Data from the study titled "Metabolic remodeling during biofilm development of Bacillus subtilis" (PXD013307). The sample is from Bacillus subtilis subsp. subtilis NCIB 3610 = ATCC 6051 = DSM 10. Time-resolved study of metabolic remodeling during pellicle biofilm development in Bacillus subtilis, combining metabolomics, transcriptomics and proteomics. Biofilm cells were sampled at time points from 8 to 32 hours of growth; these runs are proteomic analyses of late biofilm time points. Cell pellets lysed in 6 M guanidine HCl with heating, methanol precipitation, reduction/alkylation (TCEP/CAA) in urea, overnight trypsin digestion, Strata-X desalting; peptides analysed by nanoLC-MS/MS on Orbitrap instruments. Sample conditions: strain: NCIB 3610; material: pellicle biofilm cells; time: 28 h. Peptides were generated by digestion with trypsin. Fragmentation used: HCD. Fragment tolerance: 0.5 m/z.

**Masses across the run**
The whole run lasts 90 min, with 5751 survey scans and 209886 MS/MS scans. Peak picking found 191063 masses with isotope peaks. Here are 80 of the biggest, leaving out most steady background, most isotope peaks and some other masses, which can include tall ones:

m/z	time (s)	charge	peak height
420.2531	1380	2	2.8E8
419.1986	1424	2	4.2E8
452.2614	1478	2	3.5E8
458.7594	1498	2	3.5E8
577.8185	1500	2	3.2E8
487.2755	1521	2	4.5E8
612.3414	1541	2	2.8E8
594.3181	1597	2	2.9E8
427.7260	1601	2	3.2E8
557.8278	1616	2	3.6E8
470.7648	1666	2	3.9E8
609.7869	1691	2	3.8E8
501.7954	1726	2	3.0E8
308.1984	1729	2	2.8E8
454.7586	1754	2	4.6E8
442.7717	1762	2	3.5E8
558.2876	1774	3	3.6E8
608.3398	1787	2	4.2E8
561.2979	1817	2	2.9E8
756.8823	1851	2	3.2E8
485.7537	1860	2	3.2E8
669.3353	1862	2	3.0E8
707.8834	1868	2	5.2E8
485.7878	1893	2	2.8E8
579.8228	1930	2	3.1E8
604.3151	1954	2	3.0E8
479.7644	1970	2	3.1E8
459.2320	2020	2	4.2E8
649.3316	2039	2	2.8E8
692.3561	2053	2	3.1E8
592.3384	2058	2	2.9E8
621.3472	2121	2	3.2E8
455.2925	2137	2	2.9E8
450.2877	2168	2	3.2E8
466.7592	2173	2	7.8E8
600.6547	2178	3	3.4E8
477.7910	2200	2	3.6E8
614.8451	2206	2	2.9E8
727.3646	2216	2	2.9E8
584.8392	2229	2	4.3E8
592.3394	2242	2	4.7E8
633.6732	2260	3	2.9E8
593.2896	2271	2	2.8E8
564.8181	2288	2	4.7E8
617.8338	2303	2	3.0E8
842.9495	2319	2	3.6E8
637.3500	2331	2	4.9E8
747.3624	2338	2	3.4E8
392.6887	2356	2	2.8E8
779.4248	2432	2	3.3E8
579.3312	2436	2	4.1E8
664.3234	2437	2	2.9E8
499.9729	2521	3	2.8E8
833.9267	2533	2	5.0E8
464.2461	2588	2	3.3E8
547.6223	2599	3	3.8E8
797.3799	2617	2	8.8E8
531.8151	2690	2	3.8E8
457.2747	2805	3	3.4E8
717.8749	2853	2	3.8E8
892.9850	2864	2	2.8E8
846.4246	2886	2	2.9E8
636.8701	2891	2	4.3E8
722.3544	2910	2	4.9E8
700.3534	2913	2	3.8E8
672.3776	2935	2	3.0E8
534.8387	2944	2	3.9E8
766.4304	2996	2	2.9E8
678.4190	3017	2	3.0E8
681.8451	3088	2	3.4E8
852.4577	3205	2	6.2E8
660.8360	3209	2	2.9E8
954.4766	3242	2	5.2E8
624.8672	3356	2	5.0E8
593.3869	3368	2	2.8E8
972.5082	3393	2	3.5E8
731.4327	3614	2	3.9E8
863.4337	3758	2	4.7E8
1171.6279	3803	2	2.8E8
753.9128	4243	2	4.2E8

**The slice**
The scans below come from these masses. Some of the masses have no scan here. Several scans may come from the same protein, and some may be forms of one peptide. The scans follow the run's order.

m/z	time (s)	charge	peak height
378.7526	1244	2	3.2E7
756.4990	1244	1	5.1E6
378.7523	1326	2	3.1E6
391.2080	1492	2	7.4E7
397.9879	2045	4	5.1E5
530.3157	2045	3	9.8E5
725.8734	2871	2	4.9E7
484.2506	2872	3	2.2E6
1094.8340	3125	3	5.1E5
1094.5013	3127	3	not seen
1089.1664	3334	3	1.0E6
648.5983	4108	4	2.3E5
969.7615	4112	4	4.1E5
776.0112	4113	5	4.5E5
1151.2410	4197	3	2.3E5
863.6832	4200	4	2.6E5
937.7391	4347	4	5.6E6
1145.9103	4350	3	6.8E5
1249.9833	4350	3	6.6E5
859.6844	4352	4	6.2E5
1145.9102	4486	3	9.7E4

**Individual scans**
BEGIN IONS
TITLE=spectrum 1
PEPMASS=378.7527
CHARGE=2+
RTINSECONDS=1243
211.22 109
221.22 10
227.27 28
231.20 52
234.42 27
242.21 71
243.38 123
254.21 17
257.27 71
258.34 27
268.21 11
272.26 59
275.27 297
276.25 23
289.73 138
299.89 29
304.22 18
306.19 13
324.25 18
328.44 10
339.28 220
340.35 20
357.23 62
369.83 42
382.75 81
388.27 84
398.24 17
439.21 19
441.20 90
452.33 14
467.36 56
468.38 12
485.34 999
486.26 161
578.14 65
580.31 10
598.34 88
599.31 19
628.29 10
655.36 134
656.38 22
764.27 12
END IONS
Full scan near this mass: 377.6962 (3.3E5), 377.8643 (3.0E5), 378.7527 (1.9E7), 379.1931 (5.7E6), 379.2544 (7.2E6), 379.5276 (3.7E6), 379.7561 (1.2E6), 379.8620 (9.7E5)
Marked peaks: 275.27 is y2 +KK | 388.27 is y3 +L | 485.34 is y4 +P | 243.38 is y4++ | 598.34 is y5 +I | 299.89 is y5++ | 655.36 is y6 +G | 272.26 is b3 +TGI | 257.27 is y2-H2O | 467.36 is y4-H2O | 369.83 is prec-H2O++ | 486.26 is y4 isotope | 599.31 is y5 isotope | 656.38 is y6 isotope
First choice: TGIPLKK
Confidence: 0.95

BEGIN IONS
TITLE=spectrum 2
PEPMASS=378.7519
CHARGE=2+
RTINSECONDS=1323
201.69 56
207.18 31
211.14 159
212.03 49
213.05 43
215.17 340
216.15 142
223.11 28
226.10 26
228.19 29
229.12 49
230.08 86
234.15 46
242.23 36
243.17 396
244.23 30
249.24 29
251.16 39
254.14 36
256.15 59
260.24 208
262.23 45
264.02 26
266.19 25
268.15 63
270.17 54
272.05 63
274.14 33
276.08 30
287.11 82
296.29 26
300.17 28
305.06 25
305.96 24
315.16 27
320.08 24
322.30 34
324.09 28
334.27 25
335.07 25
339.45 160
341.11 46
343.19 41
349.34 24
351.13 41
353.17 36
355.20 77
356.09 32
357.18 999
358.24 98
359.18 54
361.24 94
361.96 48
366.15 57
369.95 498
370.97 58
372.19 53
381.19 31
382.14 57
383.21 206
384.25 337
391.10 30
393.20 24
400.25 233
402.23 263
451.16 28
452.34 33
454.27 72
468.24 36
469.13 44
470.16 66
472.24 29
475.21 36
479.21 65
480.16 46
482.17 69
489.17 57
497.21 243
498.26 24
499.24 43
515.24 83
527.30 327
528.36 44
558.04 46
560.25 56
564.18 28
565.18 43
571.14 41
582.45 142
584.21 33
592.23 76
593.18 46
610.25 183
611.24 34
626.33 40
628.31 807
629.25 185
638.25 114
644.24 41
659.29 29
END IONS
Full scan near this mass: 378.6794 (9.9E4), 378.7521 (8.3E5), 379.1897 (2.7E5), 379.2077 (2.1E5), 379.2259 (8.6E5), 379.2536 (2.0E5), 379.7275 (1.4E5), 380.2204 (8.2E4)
Marked peaks: 260.24 is y2 +LK | 357.18 is y3 +P | 527.30 is y5 +GL | 628.31 is y6 +T | 230.08 is b2 +KT | 287.11 is b3 +G | 400.25 is b4 +L | 497.21 is b5 +P | 610.25 is b6 +L | 382.14 is b4-H2O | 383.21 is b4-NH3 | 479.21 is b5-H2O | 369.95 is prec-H2O++ | 358.24 is y3 isotope | 498.26 is b5 isotope | 528.36 is y5 isotope | 629.25 is y6 isotope
First choice: KTGLPLK
Confidence: 0.50
Not ruled out: KTGIPLK (0.50)
These differ only by I and L, which have the same mass.

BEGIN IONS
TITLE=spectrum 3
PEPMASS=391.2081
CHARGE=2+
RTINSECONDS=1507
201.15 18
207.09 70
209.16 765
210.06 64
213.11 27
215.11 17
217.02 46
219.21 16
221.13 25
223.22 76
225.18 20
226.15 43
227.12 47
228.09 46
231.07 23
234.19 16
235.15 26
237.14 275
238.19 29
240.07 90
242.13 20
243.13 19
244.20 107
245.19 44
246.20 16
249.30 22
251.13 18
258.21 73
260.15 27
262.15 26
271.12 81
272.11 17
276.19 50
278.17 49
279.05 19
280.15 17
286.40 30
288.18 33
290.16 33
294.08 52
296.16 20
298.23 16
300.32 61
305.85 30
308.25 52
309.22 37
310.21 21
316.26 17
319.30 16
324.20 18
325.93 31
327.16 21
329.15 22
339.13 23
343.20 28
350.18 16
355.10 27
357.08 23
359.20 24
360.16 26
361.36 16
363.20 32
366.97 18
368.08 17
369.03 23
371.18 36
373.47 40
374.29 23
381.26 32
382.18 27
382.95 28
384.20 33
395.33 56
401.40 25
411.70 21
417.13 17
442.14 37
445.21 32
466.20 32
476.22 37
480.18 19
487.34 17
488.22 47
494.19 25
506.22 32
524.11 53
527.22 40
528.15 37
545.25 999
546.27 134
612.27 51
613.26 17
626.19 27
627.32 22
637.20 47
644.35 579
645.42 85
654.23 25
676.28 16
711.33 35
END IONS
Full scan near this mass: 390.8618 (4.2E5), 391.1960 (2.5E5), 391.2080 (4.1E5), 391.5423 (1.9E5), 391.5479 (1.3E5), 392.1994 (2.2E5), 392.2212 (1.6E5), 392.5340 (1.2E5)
Marked peaks: 294.08 is y2 +FK | 488.22 is b5 | 240.07 is b3-H2O
First choice: GSLETFK
Confidence: 0.40

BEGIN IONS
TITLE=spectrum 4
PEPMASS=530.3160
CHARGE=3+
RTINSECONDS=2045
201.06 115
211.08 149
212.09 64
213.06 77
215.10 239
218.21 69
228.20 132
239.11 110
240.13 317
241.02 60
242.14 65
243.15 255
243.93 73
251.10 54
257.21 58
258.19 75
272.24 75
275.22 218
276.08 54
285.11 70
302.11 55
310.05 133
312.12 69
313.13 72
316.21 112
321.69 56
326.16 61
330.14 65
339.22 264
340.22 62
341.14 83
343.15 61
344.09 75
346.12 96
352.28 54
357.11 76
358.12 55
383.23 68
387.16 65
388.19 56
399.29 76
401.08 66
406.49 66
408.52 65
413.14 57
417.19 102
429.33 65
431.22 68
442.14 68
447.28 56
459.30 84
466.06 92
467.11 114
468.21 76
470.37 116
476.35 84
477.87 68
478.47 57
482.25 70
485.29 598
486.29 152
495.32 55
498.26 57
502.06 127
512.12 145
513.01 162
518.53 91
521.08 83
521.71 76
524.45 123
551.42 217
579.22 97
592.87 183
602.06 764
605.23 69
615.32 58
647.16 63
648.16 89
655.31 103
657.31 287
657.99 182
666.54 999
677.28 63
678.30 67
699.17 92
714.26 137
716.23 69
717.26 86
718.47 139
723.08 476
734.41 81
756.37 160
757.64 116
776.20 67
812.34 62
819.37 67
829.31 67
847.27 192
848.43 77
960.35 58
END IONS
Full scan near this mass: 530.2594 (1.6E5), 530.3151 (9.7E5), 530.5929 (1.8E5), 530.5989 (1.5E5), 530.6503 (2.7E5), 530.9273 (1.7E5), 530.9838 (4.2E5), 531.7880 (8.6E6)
Relative to scan 1, the neutral mass is about 832.44 Da heavier. The peaks in common include that scan's y2, y4, y4++ and y6.
Marked peaks: 275.22 is y2 +KK | 485.29 is y4 +PL | 243.15 is y4++ | 655.31 is y6 +GI | 756.37 is y7 +T | 477.87 is y8++ +K[+70.0419] | 551.42 is y9++ +F | 602.06 is y10++ +T | 666.54 is y11++ +E | 723.08 is y12++ +L | 387.16 is b4 | 417.19 is b7++ +TFK[+70.0419] | 240.13 is b3-H2O | 524.45 is prec-H2O+++ | 486.29 is y4 isotope
First choice: GSLETFK[+70.0419]TGIPLKK
Confidence: 0.90

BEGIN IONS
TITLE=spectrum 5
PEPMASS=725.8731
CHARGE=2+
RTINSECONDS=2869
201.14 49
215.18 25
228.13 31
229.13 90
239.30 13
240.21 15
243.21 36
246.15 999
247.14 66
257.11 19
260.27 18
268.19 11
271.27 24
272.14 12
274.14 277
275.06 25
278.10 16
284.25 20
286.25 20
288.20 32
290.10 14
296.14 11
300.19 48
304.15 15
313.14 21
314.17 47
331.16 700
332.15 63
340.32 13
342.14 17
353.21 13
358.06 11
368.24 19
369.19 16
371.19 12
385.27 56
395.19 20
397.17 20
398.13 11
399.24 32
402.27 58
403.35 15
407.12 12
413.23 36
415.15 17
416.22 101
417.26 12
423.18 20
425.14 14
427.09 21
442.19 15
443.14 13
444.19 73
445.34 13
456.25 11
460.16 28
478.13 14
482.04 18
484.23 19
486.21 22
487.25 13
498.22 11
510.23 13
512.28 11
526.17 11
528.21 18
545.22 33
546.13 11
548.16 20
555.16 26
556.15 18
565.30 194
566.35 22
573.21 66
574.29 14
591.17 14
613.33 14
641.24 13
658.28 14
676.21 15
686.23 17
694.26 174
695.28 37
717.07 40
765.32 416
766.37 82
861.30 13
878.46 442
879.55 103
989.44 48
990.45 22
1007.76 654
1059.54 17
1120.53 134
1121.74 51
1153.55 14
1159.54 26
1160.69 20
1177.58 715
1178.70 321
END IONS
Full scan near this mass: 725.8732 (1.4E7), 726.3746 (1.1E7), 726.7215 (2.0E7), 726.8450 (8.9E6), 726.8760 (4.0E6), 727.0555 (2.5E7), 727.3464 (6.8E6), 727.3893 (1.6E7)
Marked peaks: 288.20 is y2 +IR | 402.27 is y3 +N | 565.30 is y4 +Y | 694.26 is y5 +E | 765.32 is y6 +A | 878.46 is y7 +L | 1120.53 is y9 +LE | 1177.58 is y10 +G | 274.14 is b2 +C[+57.0215]L | 331.16 is b3 +G | 444.19 is b4 +L | 573.21 is b5 +E | 385.27 is y3-NH3 | 989.44 is y8-H2O | 1159.54 is y10-H2O | 313.14 is b3-H2O | 555.16 is b5-H2O | 246.15 is a2 | 416.22 is a4 | 545.22 is a5 | 403.35 is y3 isotope | 445.34 is b4 isotope | 566.35 is y4 isotope | 574.29 is b5 isotope | 695.28 is y5 isotope | 766.37 is y6 isotope | 879.55 is y7 isotope | 1160.69 is y10-H2O isotope | 1178.70 is y10 isotope
First choice: C[+57.0215]LGLELAEYNIR
Confidence: 0.99

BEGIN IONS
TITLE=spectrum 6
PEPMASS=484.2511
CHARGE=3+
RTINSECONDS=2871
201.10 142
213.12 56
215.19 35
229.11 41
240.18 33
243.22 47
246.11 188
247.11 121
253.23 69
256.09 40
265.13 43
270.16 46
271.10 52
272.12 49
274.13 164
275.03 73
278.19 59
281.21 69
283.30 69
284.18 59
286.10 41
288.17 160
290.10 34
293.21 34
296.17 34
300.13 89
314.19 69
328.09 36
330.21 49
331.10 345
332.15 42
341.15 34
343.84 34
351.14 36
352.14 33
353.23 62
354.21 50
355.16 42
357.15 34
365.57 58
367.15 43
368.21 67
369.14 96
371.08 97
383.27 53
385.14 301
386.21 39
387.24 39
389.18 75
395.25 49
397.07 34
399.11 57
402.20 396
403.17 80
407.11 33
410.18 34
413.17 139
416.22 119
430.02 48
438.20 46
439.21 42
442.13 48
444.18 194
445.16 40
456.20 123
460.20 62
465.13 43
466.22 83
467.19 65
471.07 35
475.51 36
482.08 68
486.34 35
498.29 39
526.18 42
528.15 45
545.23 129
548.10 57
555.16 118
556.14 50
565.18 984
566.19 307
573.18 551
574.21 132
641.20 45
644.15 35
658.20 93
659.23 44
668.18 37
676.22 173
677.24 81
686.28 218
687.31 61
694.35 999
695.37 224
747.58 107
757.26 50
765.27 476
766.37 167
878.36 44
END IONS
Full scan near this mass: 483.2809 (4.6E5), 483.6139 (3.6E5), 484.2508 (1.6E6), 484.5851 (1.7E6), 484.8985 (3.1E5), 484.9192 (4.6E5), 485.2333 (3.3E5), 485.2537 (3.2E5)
The same neutral mass as scan 5, in a different charge state and at about the same time. The peaks in common include scan 5's b4, b5, y2, y3, y4, y5, y6 and y7.
Marked peaks: 288.17 is y2 +IR | 402.20 is y3 +N | 565.18 is y4 +Y | 694.35 is y5 +E | 765.27 is y6 +A | 878.36 is y7 +L | 274.13 is b2 +C[+57.0215]L | 331.10 is b3 +G | 444.18 is b4 +L | 573.18 is b5 +E | 686.28 is b6 +L | 757.26 is b7 +A | 385.14 is y3-NH3 | 676.22 is y5-H2O | 256.09 is b2-H2O | 555.16 is b5-H2O | 246.11 is a2 | 416.22 is a4 | 545.23 is a5 | 386.21 is y3-NH3 isotope | 403.17 is y3 isotope | 445.16 is b4 isotope | 556.14 is b5-H2O isotope | 566.19 is y4 isotope | 574.21 is b5 isotope | 687.31 is b6 isotope | 695.37 is y5 isotope | 766.37 is y6 isotope
First choice: C[+57.0215]LGLELAEYNIR
Confidence: 0.99

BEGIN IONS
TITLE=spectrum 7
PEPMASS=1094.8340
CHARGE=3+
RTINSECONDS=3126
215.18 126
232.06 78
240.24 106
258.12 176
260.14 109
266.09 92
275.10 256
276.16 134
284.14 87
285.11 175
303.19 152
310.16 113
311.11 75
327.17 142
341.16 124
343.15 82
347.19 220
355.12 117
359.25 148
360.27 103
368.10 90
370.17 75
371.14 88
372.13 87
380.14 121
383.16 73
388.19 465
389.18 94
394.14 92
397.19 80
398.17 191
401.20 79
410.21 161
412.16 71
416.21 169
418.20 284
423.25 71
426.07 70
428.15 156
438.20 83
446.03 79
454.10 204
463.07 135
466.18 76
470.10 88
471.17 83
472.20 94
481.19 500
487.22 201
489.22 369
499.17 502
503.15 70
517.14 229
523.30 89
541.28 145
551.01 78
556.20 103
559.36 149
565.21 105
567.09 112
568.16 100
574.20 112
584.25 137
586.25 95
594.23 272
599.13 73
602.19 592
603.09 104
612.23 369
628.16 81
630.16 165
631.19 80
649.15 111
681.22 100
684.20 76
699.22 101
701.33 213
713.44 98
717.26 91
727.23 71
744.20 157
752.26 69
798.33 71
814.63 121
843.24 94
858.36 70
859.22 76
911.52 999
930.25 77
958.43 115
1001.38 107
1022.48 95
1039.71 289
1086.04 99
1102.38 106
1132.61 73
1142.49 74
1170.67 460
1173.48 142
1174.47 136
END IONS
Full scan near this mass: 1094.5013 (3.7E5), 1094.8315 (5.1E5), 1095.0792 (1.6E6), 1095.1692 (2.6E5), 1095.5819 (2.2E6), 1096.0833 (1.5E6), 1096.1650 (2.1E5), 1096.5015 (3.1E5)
Marked peaks: 260.14 is y2 +IK | 359.25 is y3 +V | 858.36 is y8 | 1102.38 is y10 +DE | 1173.48 is y11 +A | 275.10 is b2 +C[+57.0215]N | 388.19 is b3 +I | 574.20 is b5 +VS | 370.17 is b3-H2O | 371.14 is b3-NH3 | 556.20 is b5-H2O | 798.33 is b8-NH3 | 487.22 is b4 or y4 | 389.18 is b3 isotope
First choice: C[+57.0215]NIVSPGSTETDM[+15.9949]QWSLWADENGAEQVIK with an M+1 precursor
Confidence: 0.85

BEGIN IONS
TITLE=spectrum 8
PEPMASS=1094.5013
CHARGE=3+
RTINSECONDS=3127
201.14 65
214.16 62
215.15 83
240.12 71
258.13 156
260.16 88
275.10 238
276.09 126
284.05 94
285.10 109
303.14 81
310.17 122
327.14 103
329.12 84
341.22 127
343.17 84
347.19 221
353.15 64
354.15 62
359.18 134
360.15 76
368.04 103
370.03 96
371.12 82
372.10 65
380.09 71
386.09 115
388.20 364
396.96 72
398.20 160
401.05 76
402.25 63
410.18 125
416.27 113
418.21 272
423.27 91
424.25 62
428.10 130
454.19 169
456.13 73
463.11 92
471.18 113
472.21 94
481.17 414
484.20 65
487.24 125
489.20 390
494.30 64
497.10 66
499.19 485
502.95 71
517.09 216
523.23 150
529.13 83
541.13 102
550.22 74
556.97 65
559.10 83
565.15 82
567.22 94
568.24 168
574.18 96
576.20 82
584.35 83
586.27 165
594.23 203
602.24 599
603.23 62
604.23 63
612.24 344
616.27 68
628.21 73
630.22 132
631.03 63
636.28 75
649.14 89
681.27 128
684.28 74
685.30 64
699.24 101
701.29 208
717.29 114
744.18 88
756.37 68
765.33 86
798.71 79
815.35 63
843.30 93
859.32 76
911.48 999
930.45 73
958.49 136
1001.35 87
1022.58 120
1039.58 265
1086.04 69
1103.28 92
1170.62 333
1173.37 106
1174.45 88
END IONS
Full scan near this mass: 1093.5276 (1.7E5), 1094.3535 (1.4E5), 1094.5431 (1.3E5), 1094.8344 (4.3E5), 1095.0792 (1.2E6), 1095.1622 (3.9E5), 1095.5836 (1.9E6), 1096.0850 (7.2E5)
Marked peaks: 260.16 is y2 +IK | 359.18 is y3 +V | 616.27 is y5 +EQ | 494.30 is y9++ | 275.10 is b2 +C[+57.0215]N | 388.20 is b3 +I | 574.18 is b5 +VS | 815.35 is b8 +PGS | 341.22 is y3-H2O | 258.13 is b2-NH3 | 487.24 is y4 or b4
First choice: C[+57.0215]NIVSPGSTETDM[+15.9949]QWSLWADENGAEQVIK
Confidence: 0.90

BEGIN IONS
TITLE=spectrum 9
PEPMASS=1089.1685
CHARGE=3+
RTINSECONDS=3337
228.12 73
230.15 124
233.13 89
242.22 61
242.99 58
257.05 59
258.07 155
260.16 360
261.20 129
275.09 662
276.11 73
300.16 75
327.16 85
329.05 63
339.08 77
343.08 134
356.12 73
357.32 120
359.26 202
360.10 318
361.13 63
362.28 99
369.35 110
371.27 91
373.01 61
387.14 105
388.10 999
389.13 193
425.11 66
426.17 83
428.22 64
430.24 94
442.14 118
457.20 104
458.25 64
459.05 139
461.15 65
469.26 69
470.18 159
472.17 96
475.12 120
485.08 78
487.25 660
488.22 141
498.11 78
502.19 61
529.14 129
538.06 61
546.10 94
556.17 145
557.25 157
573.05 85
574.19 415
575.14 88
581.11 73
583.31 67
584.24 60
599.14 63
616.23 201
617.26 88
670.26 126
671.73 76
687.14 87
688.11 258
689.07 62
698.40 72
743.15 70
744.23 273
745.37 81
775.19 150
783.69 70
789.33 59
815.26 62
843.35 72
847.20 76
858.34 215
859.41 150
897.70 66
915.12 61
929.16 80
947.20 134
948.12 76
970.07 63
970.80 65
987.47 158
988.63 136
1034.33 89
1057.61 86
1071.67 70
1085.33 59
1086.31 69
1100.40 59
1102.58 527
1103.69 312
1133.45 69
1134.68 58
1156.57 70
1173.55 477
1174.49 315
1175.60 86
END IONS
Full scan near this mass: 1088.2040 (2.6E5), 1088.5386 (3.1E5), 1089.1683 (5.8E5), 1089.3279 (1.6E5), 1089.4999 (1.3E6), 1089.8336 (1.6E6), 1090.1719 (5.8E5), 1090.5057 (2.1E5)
Compared with scan 8, the neutral mass is about 16.00 Da lighter. Shared peaks include scan 8's b2, b3, b5, b8, y2, y3 and y5.
Marked peaks: 260.16 is y2 +IK | 359.26 is y3 +V | 487.25 is y4 +Q | 616.23 is y5 +E | 744.23 is y7 +GA | 858.34 is y8 +N | 987.47 is y9 +E | 1102.58 is y10 +D | 1173.55 is y11 +A | 275.09 is b2 +C[+57.0215]N | 388.10 is b3 +I | 574.19 is b5 +VS | 815.26 is b8 +PGS | 257.05 is b2-H2O | 556.17 is b5-H2O | 360.10 is a3 | 470.18 is b4-NH3 or y4-NH3 | 389.13 is b3 isotope | 488.22 is y4 isotope | 575.14 is b5 isotope | 617.26 is y5 isotope | 745.37 is y7 isotope | 859.41 is y8 isotope | 1103.69 is y10 isotope | 1174.49 is y11 isotope
First choice: C[+57.0215]NIVSPGSTETDMQWSLWADENGAEQVIK
Confidence: 0.98

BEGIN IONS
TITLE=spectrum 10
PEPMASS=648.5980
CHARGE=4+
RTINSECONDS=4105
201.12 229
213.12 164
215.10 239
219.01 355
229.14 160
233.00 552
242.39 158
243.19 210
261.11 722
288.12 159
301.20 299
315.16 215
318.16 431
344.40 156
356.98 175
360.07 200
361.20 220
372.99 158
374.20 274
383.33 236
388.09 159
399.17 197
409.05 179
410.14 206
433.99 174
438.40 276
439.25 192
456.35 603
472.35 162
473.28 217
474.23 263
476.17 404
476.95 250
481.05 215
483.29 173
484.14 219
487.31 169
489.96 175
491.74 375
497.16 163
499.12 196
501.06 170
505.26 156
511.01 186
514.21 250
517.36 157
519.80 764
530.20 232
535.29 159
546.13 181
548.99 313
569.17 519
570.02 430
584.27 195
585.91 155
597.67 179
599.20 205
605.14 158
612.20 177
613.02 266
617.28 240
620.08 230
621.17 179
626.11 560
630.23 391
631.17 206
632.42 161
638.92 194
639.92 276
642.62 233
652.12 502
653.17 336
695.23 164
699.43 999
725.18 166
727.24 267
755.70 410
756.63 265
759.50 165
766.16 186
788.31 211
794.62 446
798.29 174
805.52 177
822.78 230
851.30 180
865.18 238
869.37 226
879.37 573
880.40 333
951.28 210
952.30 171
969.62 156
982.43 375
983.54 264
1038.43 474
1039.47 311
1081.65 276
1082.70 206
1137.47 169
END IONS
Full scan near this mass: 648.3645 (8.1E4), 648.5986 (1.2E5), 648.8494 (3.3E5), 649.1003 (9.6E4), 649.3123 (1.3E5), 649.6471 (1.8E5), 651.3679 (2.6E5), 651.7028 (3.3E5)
Marked peaks: 388.09 is y3 +TMH | 501.06 is y4 +I | 695.23 is y6 +GH | 766.16 is y7 +A | 951.28 is y9 +GQ | 476.17 is y9++ | 1038.43 is y10 +S | 519.80 is y10++ | 1137.47 is y11 +V | 626.11 is y12++ +L | 699.43 is y13++ +F | 755.70 is y14++ +L | 805.52 is y15++ +V | 410.14 is b4 | 497.16 is b5 +S | 612.20 is b6 +D | 456.35 is b9++ +IAD | 982.43 is b10 +A | 491.74 is b10++ | 1081.65 is b11 +V | 983.54 is b10 isotope | 1039.47 is y10 isotope | 1082.70 is b11 isotope
First choice: LAKPSDIADAVLFLVSGQAGHITMH
Confidence: 0.99

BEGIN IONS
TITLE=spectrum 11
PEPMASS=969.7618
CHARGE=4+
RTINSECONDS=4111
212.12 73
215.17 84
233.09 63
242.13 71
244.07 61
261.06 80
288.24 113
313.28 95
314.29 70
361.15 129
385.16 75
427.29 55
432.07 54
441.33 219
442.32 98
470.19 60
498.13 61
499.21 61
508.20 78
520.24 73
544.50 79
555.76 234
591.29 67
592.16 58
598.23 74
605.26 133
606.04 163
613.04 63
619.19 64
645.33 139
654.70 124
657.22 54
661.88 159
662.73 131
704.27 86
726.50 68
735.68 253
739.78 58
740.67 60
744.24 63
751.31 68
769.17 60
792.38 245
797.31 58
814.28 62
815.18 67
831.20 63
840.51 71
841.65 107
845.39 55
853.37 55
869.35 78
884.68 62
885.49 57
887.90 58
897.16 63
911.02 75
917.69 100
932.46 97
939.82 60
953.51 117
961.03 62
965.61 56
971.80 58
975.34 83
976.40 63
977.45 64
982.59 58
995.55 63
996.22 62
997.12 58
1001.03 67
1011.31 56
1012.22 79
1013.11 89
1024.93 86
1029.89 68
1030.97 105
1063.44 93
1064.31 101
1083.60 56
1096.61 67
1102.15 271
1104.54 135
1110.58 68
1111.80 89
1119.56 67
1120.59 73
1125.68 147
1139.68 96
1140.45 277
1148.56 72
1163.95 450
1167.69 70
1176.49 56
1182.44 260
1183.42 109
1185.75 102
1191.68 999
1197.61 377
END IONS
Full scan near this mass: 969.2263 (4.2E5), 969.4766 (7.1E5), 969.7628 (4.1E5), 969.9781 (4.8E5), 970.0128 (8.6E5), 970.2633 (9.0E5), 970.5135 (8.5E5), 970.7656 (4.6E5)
Marked peaks: 288.24 is y3 +LGV | 242.13 is b2 +KL | 441.33 is b4 +AK | 853.37 is b8 | 1110.58 is b11 +ADA | 555.76 is b11++ | 605.26 is b12++ +V | 661.88 is b13++ +L | 735.68 is b14++ +F | 841.65 is b16++ +LV | 1013.11 is b20++ | 1063.44 is b30+++ | 1191.68 is b12-H2O | 313.28 is b3 or b6++
First choice: KLAKPSDIADAVLFLVSGQAGHITMHNLC[+57.0215]VDGGATLGV
Confidence: 0.98

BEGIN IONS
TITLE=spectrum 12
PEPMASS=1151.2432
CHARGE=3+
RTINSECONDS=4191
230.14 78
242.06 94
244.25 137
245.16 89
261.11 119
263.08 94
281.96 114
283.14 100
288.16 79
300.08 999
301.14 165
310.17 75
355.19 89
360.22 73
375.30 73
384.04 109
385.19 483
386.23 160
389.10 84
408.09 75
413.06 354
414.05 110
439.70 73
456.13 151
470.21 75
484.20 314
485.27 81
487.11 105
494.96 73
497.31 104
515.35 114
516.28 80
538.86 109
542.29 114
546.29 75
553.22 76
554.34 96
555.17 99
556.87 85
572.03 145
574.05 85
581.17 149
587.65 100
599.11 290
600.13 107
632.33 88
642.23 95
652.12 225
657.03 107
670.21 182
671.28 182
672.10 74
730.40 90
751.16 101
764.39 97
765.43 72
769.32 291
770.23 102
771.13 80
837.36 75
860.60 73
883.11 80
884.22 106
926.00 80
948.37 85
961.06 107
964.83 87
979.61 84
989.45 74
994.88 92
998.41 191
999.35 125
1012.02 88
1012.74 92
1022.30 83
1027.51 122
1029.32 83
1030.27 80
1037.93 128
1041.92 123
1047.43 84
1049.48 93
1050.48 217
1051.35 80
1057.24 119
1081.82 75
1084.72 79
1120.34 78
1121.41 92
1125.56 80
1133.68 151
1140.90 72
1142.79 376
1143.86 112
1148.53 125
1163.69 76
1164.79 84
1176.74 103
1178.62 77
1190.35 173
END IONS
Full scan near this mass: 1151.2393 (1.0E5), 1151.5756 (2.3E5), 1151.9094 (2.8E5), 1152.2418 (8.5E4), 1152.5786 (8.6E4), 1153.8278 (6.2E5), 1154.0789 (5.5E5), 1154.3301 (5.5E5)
Marked peaks: 288.16 is y3 +LGV | 389.10 is y4 +T | 948.37 is y10 | 730.40 is y14++ | 837.36 is y16++ +IT | 300.08 is b3 +PSD | 413.06 is b4 +I | 484.20 is b5 +A | 670.21 is b7 +DA | 769.32 is b8 +V | 671.28 is y8-H2O | 581.17 is b6-H2O | 642.23 is a7 | 385.19 is a4 or b8++ | 414.05 is b4 isotope | 485.27 is b5 isotope | 672.10 is y8-H2O isotope | 770.23 is b8 isotope
First choice: PSDIADAVLFLVSGQAGHITM[+15.9949]HNLC[+57.0215]VDGGATLGV
Confidence: 0.90

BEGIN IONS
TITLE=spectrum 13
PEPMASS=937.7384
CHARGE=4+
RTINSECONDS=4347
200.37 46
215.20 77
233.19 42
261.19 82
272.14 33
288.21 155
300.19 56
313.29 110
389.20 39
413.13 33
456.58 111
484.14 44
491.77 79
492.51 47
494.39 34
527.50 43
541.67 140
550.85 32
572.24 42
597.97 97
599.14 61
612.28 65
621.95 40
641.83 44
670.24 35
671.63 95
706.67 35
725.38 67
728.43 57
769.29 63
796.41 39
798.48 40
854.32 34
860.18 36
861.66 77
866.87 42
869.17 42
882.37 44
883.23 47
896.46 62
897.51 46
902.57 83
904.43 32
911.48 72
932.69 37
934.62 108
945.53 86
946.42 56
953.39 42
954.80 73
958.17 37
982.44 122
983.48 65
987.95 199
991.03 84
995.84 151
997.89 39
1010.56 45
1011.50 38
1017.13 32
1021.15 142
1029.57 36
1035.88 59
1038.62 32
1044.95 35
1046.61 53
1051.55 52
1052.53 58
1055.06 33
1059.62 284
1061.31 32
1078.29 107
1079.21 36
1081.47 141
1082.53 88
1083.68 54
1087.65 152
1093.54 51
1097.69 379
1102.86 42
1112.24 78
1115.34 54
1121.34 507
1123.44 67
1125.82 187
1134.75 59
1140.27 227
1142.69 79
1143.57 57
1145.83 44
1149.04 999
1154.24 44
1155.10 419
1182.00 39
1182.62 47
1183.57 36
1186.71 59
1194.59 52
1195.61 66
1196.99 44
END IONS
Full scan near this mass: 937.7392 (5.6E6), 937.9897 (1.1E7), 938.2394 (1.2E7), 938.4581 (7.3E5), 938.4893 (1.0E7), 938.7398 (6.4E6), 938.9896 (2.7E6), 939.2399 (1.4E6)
Relative to scan 11, this peptide measures about 128.09 Da lighter. Shared peaks include that scan's y3. Moved by the same mass, divided by the ion's charge: scan 11's b4 to 313.29 (b3 here), b8 to 725.38 (b7 here), b11 to 982.44 (b10 here), b12++ to 541.67 (b11++ here), b13++ to 597.97 (b12++ here).
Marked peaks: 288.21 is y3 +LGV | 389.20 is y4 +T | 1097.69 is y22++ | 313.29 is b3 +LAK | 612.28 is b6 +PSD | 725.38 is b7 +I | 796.41 is b8 +A | 911.48 is b9 +D | 456.58 is b9++ | 982.44 is b10 +A | 1081.47 is b11 +V | 541.67 is b11++ | 1194.59 is b12 +L | 597.97 is b12++ | 671.63 is b13++ +F | 983.48 is b10 isotope | 1082.53 is b11 isotope
First choice: LAKPSDIADAVLFLVSGQAGHITMHNLC[+57.0215]VDGGATLGV
Confidence: 0.99

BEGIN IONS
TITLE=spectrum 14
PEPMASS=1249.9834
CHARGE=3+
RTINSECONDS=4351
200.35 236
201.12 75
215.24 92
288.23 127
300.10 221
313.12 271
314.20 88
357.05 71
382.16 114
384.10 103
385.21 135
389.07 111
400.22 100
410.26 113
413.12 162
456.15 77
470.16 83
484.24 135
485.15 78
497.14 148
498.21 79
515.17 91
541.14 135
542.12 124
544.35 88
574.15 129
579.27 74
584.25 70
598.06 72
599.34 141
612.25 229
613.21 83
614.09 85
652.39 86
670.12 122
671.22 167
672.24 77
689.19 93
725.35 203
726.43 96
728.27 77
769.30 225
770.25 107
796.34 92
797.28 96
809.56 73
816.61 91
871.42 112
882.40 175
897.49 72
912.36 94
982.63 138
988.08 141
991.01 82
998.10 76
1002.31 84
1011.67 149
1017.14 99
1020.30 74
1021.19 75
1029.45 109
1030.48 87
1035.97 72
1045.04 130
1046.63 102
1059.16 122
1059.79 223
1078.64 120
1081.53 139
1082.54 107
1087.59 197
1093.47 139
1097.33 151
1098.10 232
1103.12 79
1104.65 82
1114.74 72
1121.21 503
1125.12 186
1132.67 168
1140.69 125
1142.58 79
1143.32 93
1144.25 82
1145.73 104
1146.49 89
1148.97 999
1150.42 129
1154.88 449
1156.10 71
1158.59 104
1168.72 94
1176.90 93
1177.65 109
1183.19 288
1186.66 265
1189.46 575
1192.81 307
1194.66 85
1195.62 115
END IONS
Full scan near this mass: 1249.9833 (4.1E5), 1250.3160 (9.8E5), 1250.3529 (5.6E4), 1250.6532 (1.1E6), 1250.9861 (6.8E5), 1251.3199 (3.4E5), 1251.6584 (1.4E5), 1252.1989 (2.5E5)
The same neutral mass as scan 13, at another charge and at about the same time. Shared peaks include scan 13's b8, b9++, b11, b12, b12++, y3, y4 and y22++.
Marked peaks: 288.23 is y3 +LGV | 389.07 is y4 +T | 574.15 is y7 +GGA | 689.19 is y8 +D | 1098.10 is y22++ | 313.12 is b3 +LAK | 410.26 is b4 +P | 497.14 is b5 +S | 612.25 is b6 +D | 725.35 is b7 +I | 796.34 is b8 +A | 456.15 is b9++ +D | 1081.53 is b11 +AV | 1194.66 is b12 +L | 598.06 is b12++ | 584.25 is a6 | 671.22 is y8-H2O or b13++ | 613.21 is b6 isotope | 726.43 is b7 isotope | 1082.54 is b11 isotope
First choice: LAKPSDIADAVLFLVSGQAGHITMHNLC[+57.0215]VDGGATLGV
Confidence: 0.98

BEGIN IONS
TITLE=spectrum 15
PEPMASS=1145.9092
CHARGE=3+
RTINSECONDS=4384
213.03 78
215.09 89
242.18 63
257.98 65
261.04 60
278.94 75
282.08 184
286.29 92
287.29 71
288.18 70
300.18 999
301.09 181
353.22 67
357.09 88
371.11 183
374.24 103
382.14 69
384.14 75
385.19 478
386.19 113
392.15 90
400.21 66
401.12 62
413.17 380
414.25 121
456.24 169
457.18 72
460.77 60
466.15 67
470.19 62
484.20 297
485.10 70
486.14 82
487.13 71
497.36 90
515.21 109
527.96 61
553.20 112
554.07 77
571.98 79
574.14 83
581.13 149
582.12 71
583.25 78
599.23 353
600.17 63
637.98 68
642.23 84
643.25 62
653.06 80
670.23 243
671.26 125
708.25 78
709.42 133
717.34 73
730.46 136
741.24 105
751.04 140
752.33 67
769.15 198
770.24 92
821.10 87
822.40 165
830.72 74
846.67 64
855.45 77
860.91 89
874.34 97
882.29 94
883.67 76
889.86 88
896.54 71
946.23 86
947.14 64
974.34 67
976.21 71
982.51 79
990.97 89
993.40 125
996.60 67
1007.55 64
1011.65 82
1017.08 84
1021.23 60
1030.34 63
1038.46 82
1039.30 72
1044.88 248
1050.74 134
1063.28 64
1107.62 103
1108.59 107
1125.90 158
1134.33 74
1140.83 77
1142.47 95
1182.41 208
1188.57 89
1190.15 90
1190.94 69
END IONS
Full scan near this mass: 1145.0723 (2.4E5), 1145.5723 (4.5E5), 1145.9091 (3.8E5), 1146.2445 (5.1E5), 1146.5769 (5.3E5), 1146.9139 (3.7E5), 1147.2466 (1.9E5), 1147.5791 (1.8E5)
Compared with scan 12, this peptide measures about 16.00 Da lighter. The peaks in common include that scan's b3, b4, b5 and b7.
Marked peaks: 574.14 is y7 | 300.18 is b3 +PSD | 413.17 is b4 +I | 484.20 is b5 +A | 599.23 is b6 +D | 670.23 is b7 +A | 882.29 is b9 +VL | 1142.47 is b11 +FL | 1188.57 is b23++ | 282.08 is b3-H2O | 466.15 is b5-H2O | 456.24 is a5 | 385.19 is a4 or b8++ | 889.86 is b18++ or y26+++ | 414.25 is b4 isotope | 485.10 is b5 isotope | 600.17 is b6 isotope
First choice: PSDIADAVLFLVSGQAGHITMHNLC[+57.0215]VDGGATLGV
Confidence: 0.90

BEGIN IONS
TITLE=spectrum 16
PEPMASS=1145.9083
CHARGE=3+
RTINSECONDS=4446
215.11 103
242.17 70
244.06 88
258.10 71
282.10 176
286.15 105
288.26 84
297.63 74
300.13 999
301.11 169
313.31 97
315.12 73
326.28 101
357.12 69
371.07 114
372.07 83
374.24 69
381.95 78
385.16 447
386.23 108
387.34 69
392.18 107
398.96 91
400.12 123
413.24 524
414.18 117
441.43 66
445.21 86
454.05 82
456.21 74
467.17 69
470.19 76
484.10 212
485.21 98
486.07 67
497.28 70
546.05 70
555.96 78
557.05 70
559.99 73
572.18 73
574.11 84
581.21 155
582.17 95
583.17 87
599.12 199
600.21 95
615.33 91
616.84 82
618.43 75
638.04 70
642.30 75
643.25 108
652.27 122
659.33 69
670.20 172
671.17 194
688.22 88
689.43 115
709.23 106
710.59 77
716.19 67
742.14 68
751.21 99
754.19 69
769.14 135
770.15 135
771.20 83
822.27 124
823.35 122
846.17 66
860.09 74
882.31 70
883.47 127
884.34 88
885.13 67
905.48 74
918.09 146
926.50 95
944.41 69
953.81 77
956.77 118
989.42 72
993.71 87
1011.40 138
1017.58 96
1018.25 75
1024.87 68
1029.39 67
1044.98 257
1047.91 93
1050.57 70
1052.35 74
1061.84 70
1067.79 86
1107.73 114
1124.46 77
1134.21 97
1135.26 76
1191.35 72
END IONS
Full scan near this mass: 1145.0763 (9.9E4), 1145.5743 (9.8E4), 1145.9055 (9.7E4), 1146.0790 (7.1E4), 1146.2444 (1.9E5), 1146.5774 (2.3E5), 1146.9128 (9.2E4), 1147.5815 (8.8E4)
The same precursor as scan 15. Shared peaks include scan 15's b3, b4, b5, b7, b9 and y7.
Marked peaks: 288.26 is y3 +LGV | 574.11 is y7 | 689.43 is y8 +D | 926.50 is y18++ | 300.13 is b3 +PSD | 413.24 is b4 +I | 484.10 is b5 +A | 670.20 is b7 +DA | 769.14 is b8 +V | 882.31 is b9 +L | 1029.39 is b10 +F | 371.07 is y4-H2O | 671.17 is y8-H2O | 282.10 is b3-H2O | 581.21 is b6-H2O | 652.27 is b7-H2O | 751.21 is b8-H2O | 1011.40 is b10-H2O | 1124.46 is b11-H2O | 385.16 is b8++ or a4 | 599.12 is b6 or y17+++ | 414.18 is b4 isotope
First choice: PSDIADAVLFLVSGQAGHITMHNLC[+57.0215]VDGGATLGV
Confidence: 0.90

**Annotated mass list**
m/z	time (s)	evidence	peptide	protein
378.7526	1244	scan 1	TGIPLKK	dhbA
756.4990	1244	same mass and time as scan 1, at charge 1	TGIPLKK	dhbA
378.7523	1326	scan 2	KTGLPLK (I or L uncertain)	dhbA (or a close relative)
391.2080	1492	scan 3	GSLETFK (only a guess)	dhbA, if the peptide is right
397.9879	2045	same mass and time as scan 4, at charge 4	GSLETFK[+70.0419]TGIPLKK	dhbA
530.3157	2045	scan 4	GSLETFK[+70.0419]TGIPLKK	dhbA
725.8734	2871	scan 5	C[+57.0215]LGLELAEYNIR	dhbA
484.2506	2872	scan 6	C[+57.0215]LGLELAEYNIR	dhbA
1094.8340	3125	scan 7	C[+57.0215]NIVSPGSTETDM[+15.9949]QWSLWADENGAEQVIK with an M+1 precursor	dhbA
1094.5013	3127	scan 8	C[+57.0215]NIVSPGSTETDM[+15.9949]QWSLWADENGAEQVIK	dhbA
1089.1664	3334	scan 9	C[+57.0215]NIVSPGSTETDMQWSLWADENGAEQVIK	dhbA
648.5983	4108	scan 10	LAKPSDIADAVLFLVSGQAGHITMH	dhbA
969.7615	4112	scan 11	KLAKPSDIADAVLFLVSGQAGHITMHNLC[+57.0215]VDGGATLGV	dhbA
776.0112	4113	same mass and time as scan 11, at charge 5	KLAKPSDIADAVLFLVSGQAGHITMHNLC[+57.0215]VDGGATLGV	dhbA
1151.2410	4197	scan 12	PSDIADAVLFLVSGQAGHITM[+15.9949]HNLC[+57.0215]VDGGATLGV	dhbA
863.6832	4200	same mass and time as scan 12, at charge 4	PSDIADAVLFLVSGQAGHITM[+15.9949]HNLC[+57.0215]VDGGATLGV	dhbA
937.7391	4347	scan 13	LAKPSDIADAVLFLVSGQAGHITMHNLC[+57.0215]VDGGATLGV	dhbA
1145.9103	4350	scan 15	PSDIADAVLFLVSGQAGHITMHNLC[+57.0215]VDGGATLGV	dhbA
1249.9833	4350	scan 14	LAKPSDIADAVLFLVSGQAGHITMHNLC[+57.0215]VDGGATLGV	dhbA
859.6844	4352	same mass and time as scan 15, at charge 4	PSDIADAVLFLVSGQAGHITMHNLC[+57.0215]VDGGATLGV	dhbA
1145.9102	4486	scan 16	PSDIADAVLFLVSGQAGHITMHNLC[+57.0215]VDGGATLGV	dhbA

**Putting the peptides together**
- Scans 1, 2, 4, 5, 6, 7, 8, 9, 10, 11, 12, 13, 14, 15 and 16: 9 peptides of 2,3-dihydro-2,3-dihydroxybenzoate dehydrogenase (dhbA, P39071). These scans cover residues 170-261 of its 261 residues. 1 of the peptides could also come from a close relative. Scan 3 may belong here too.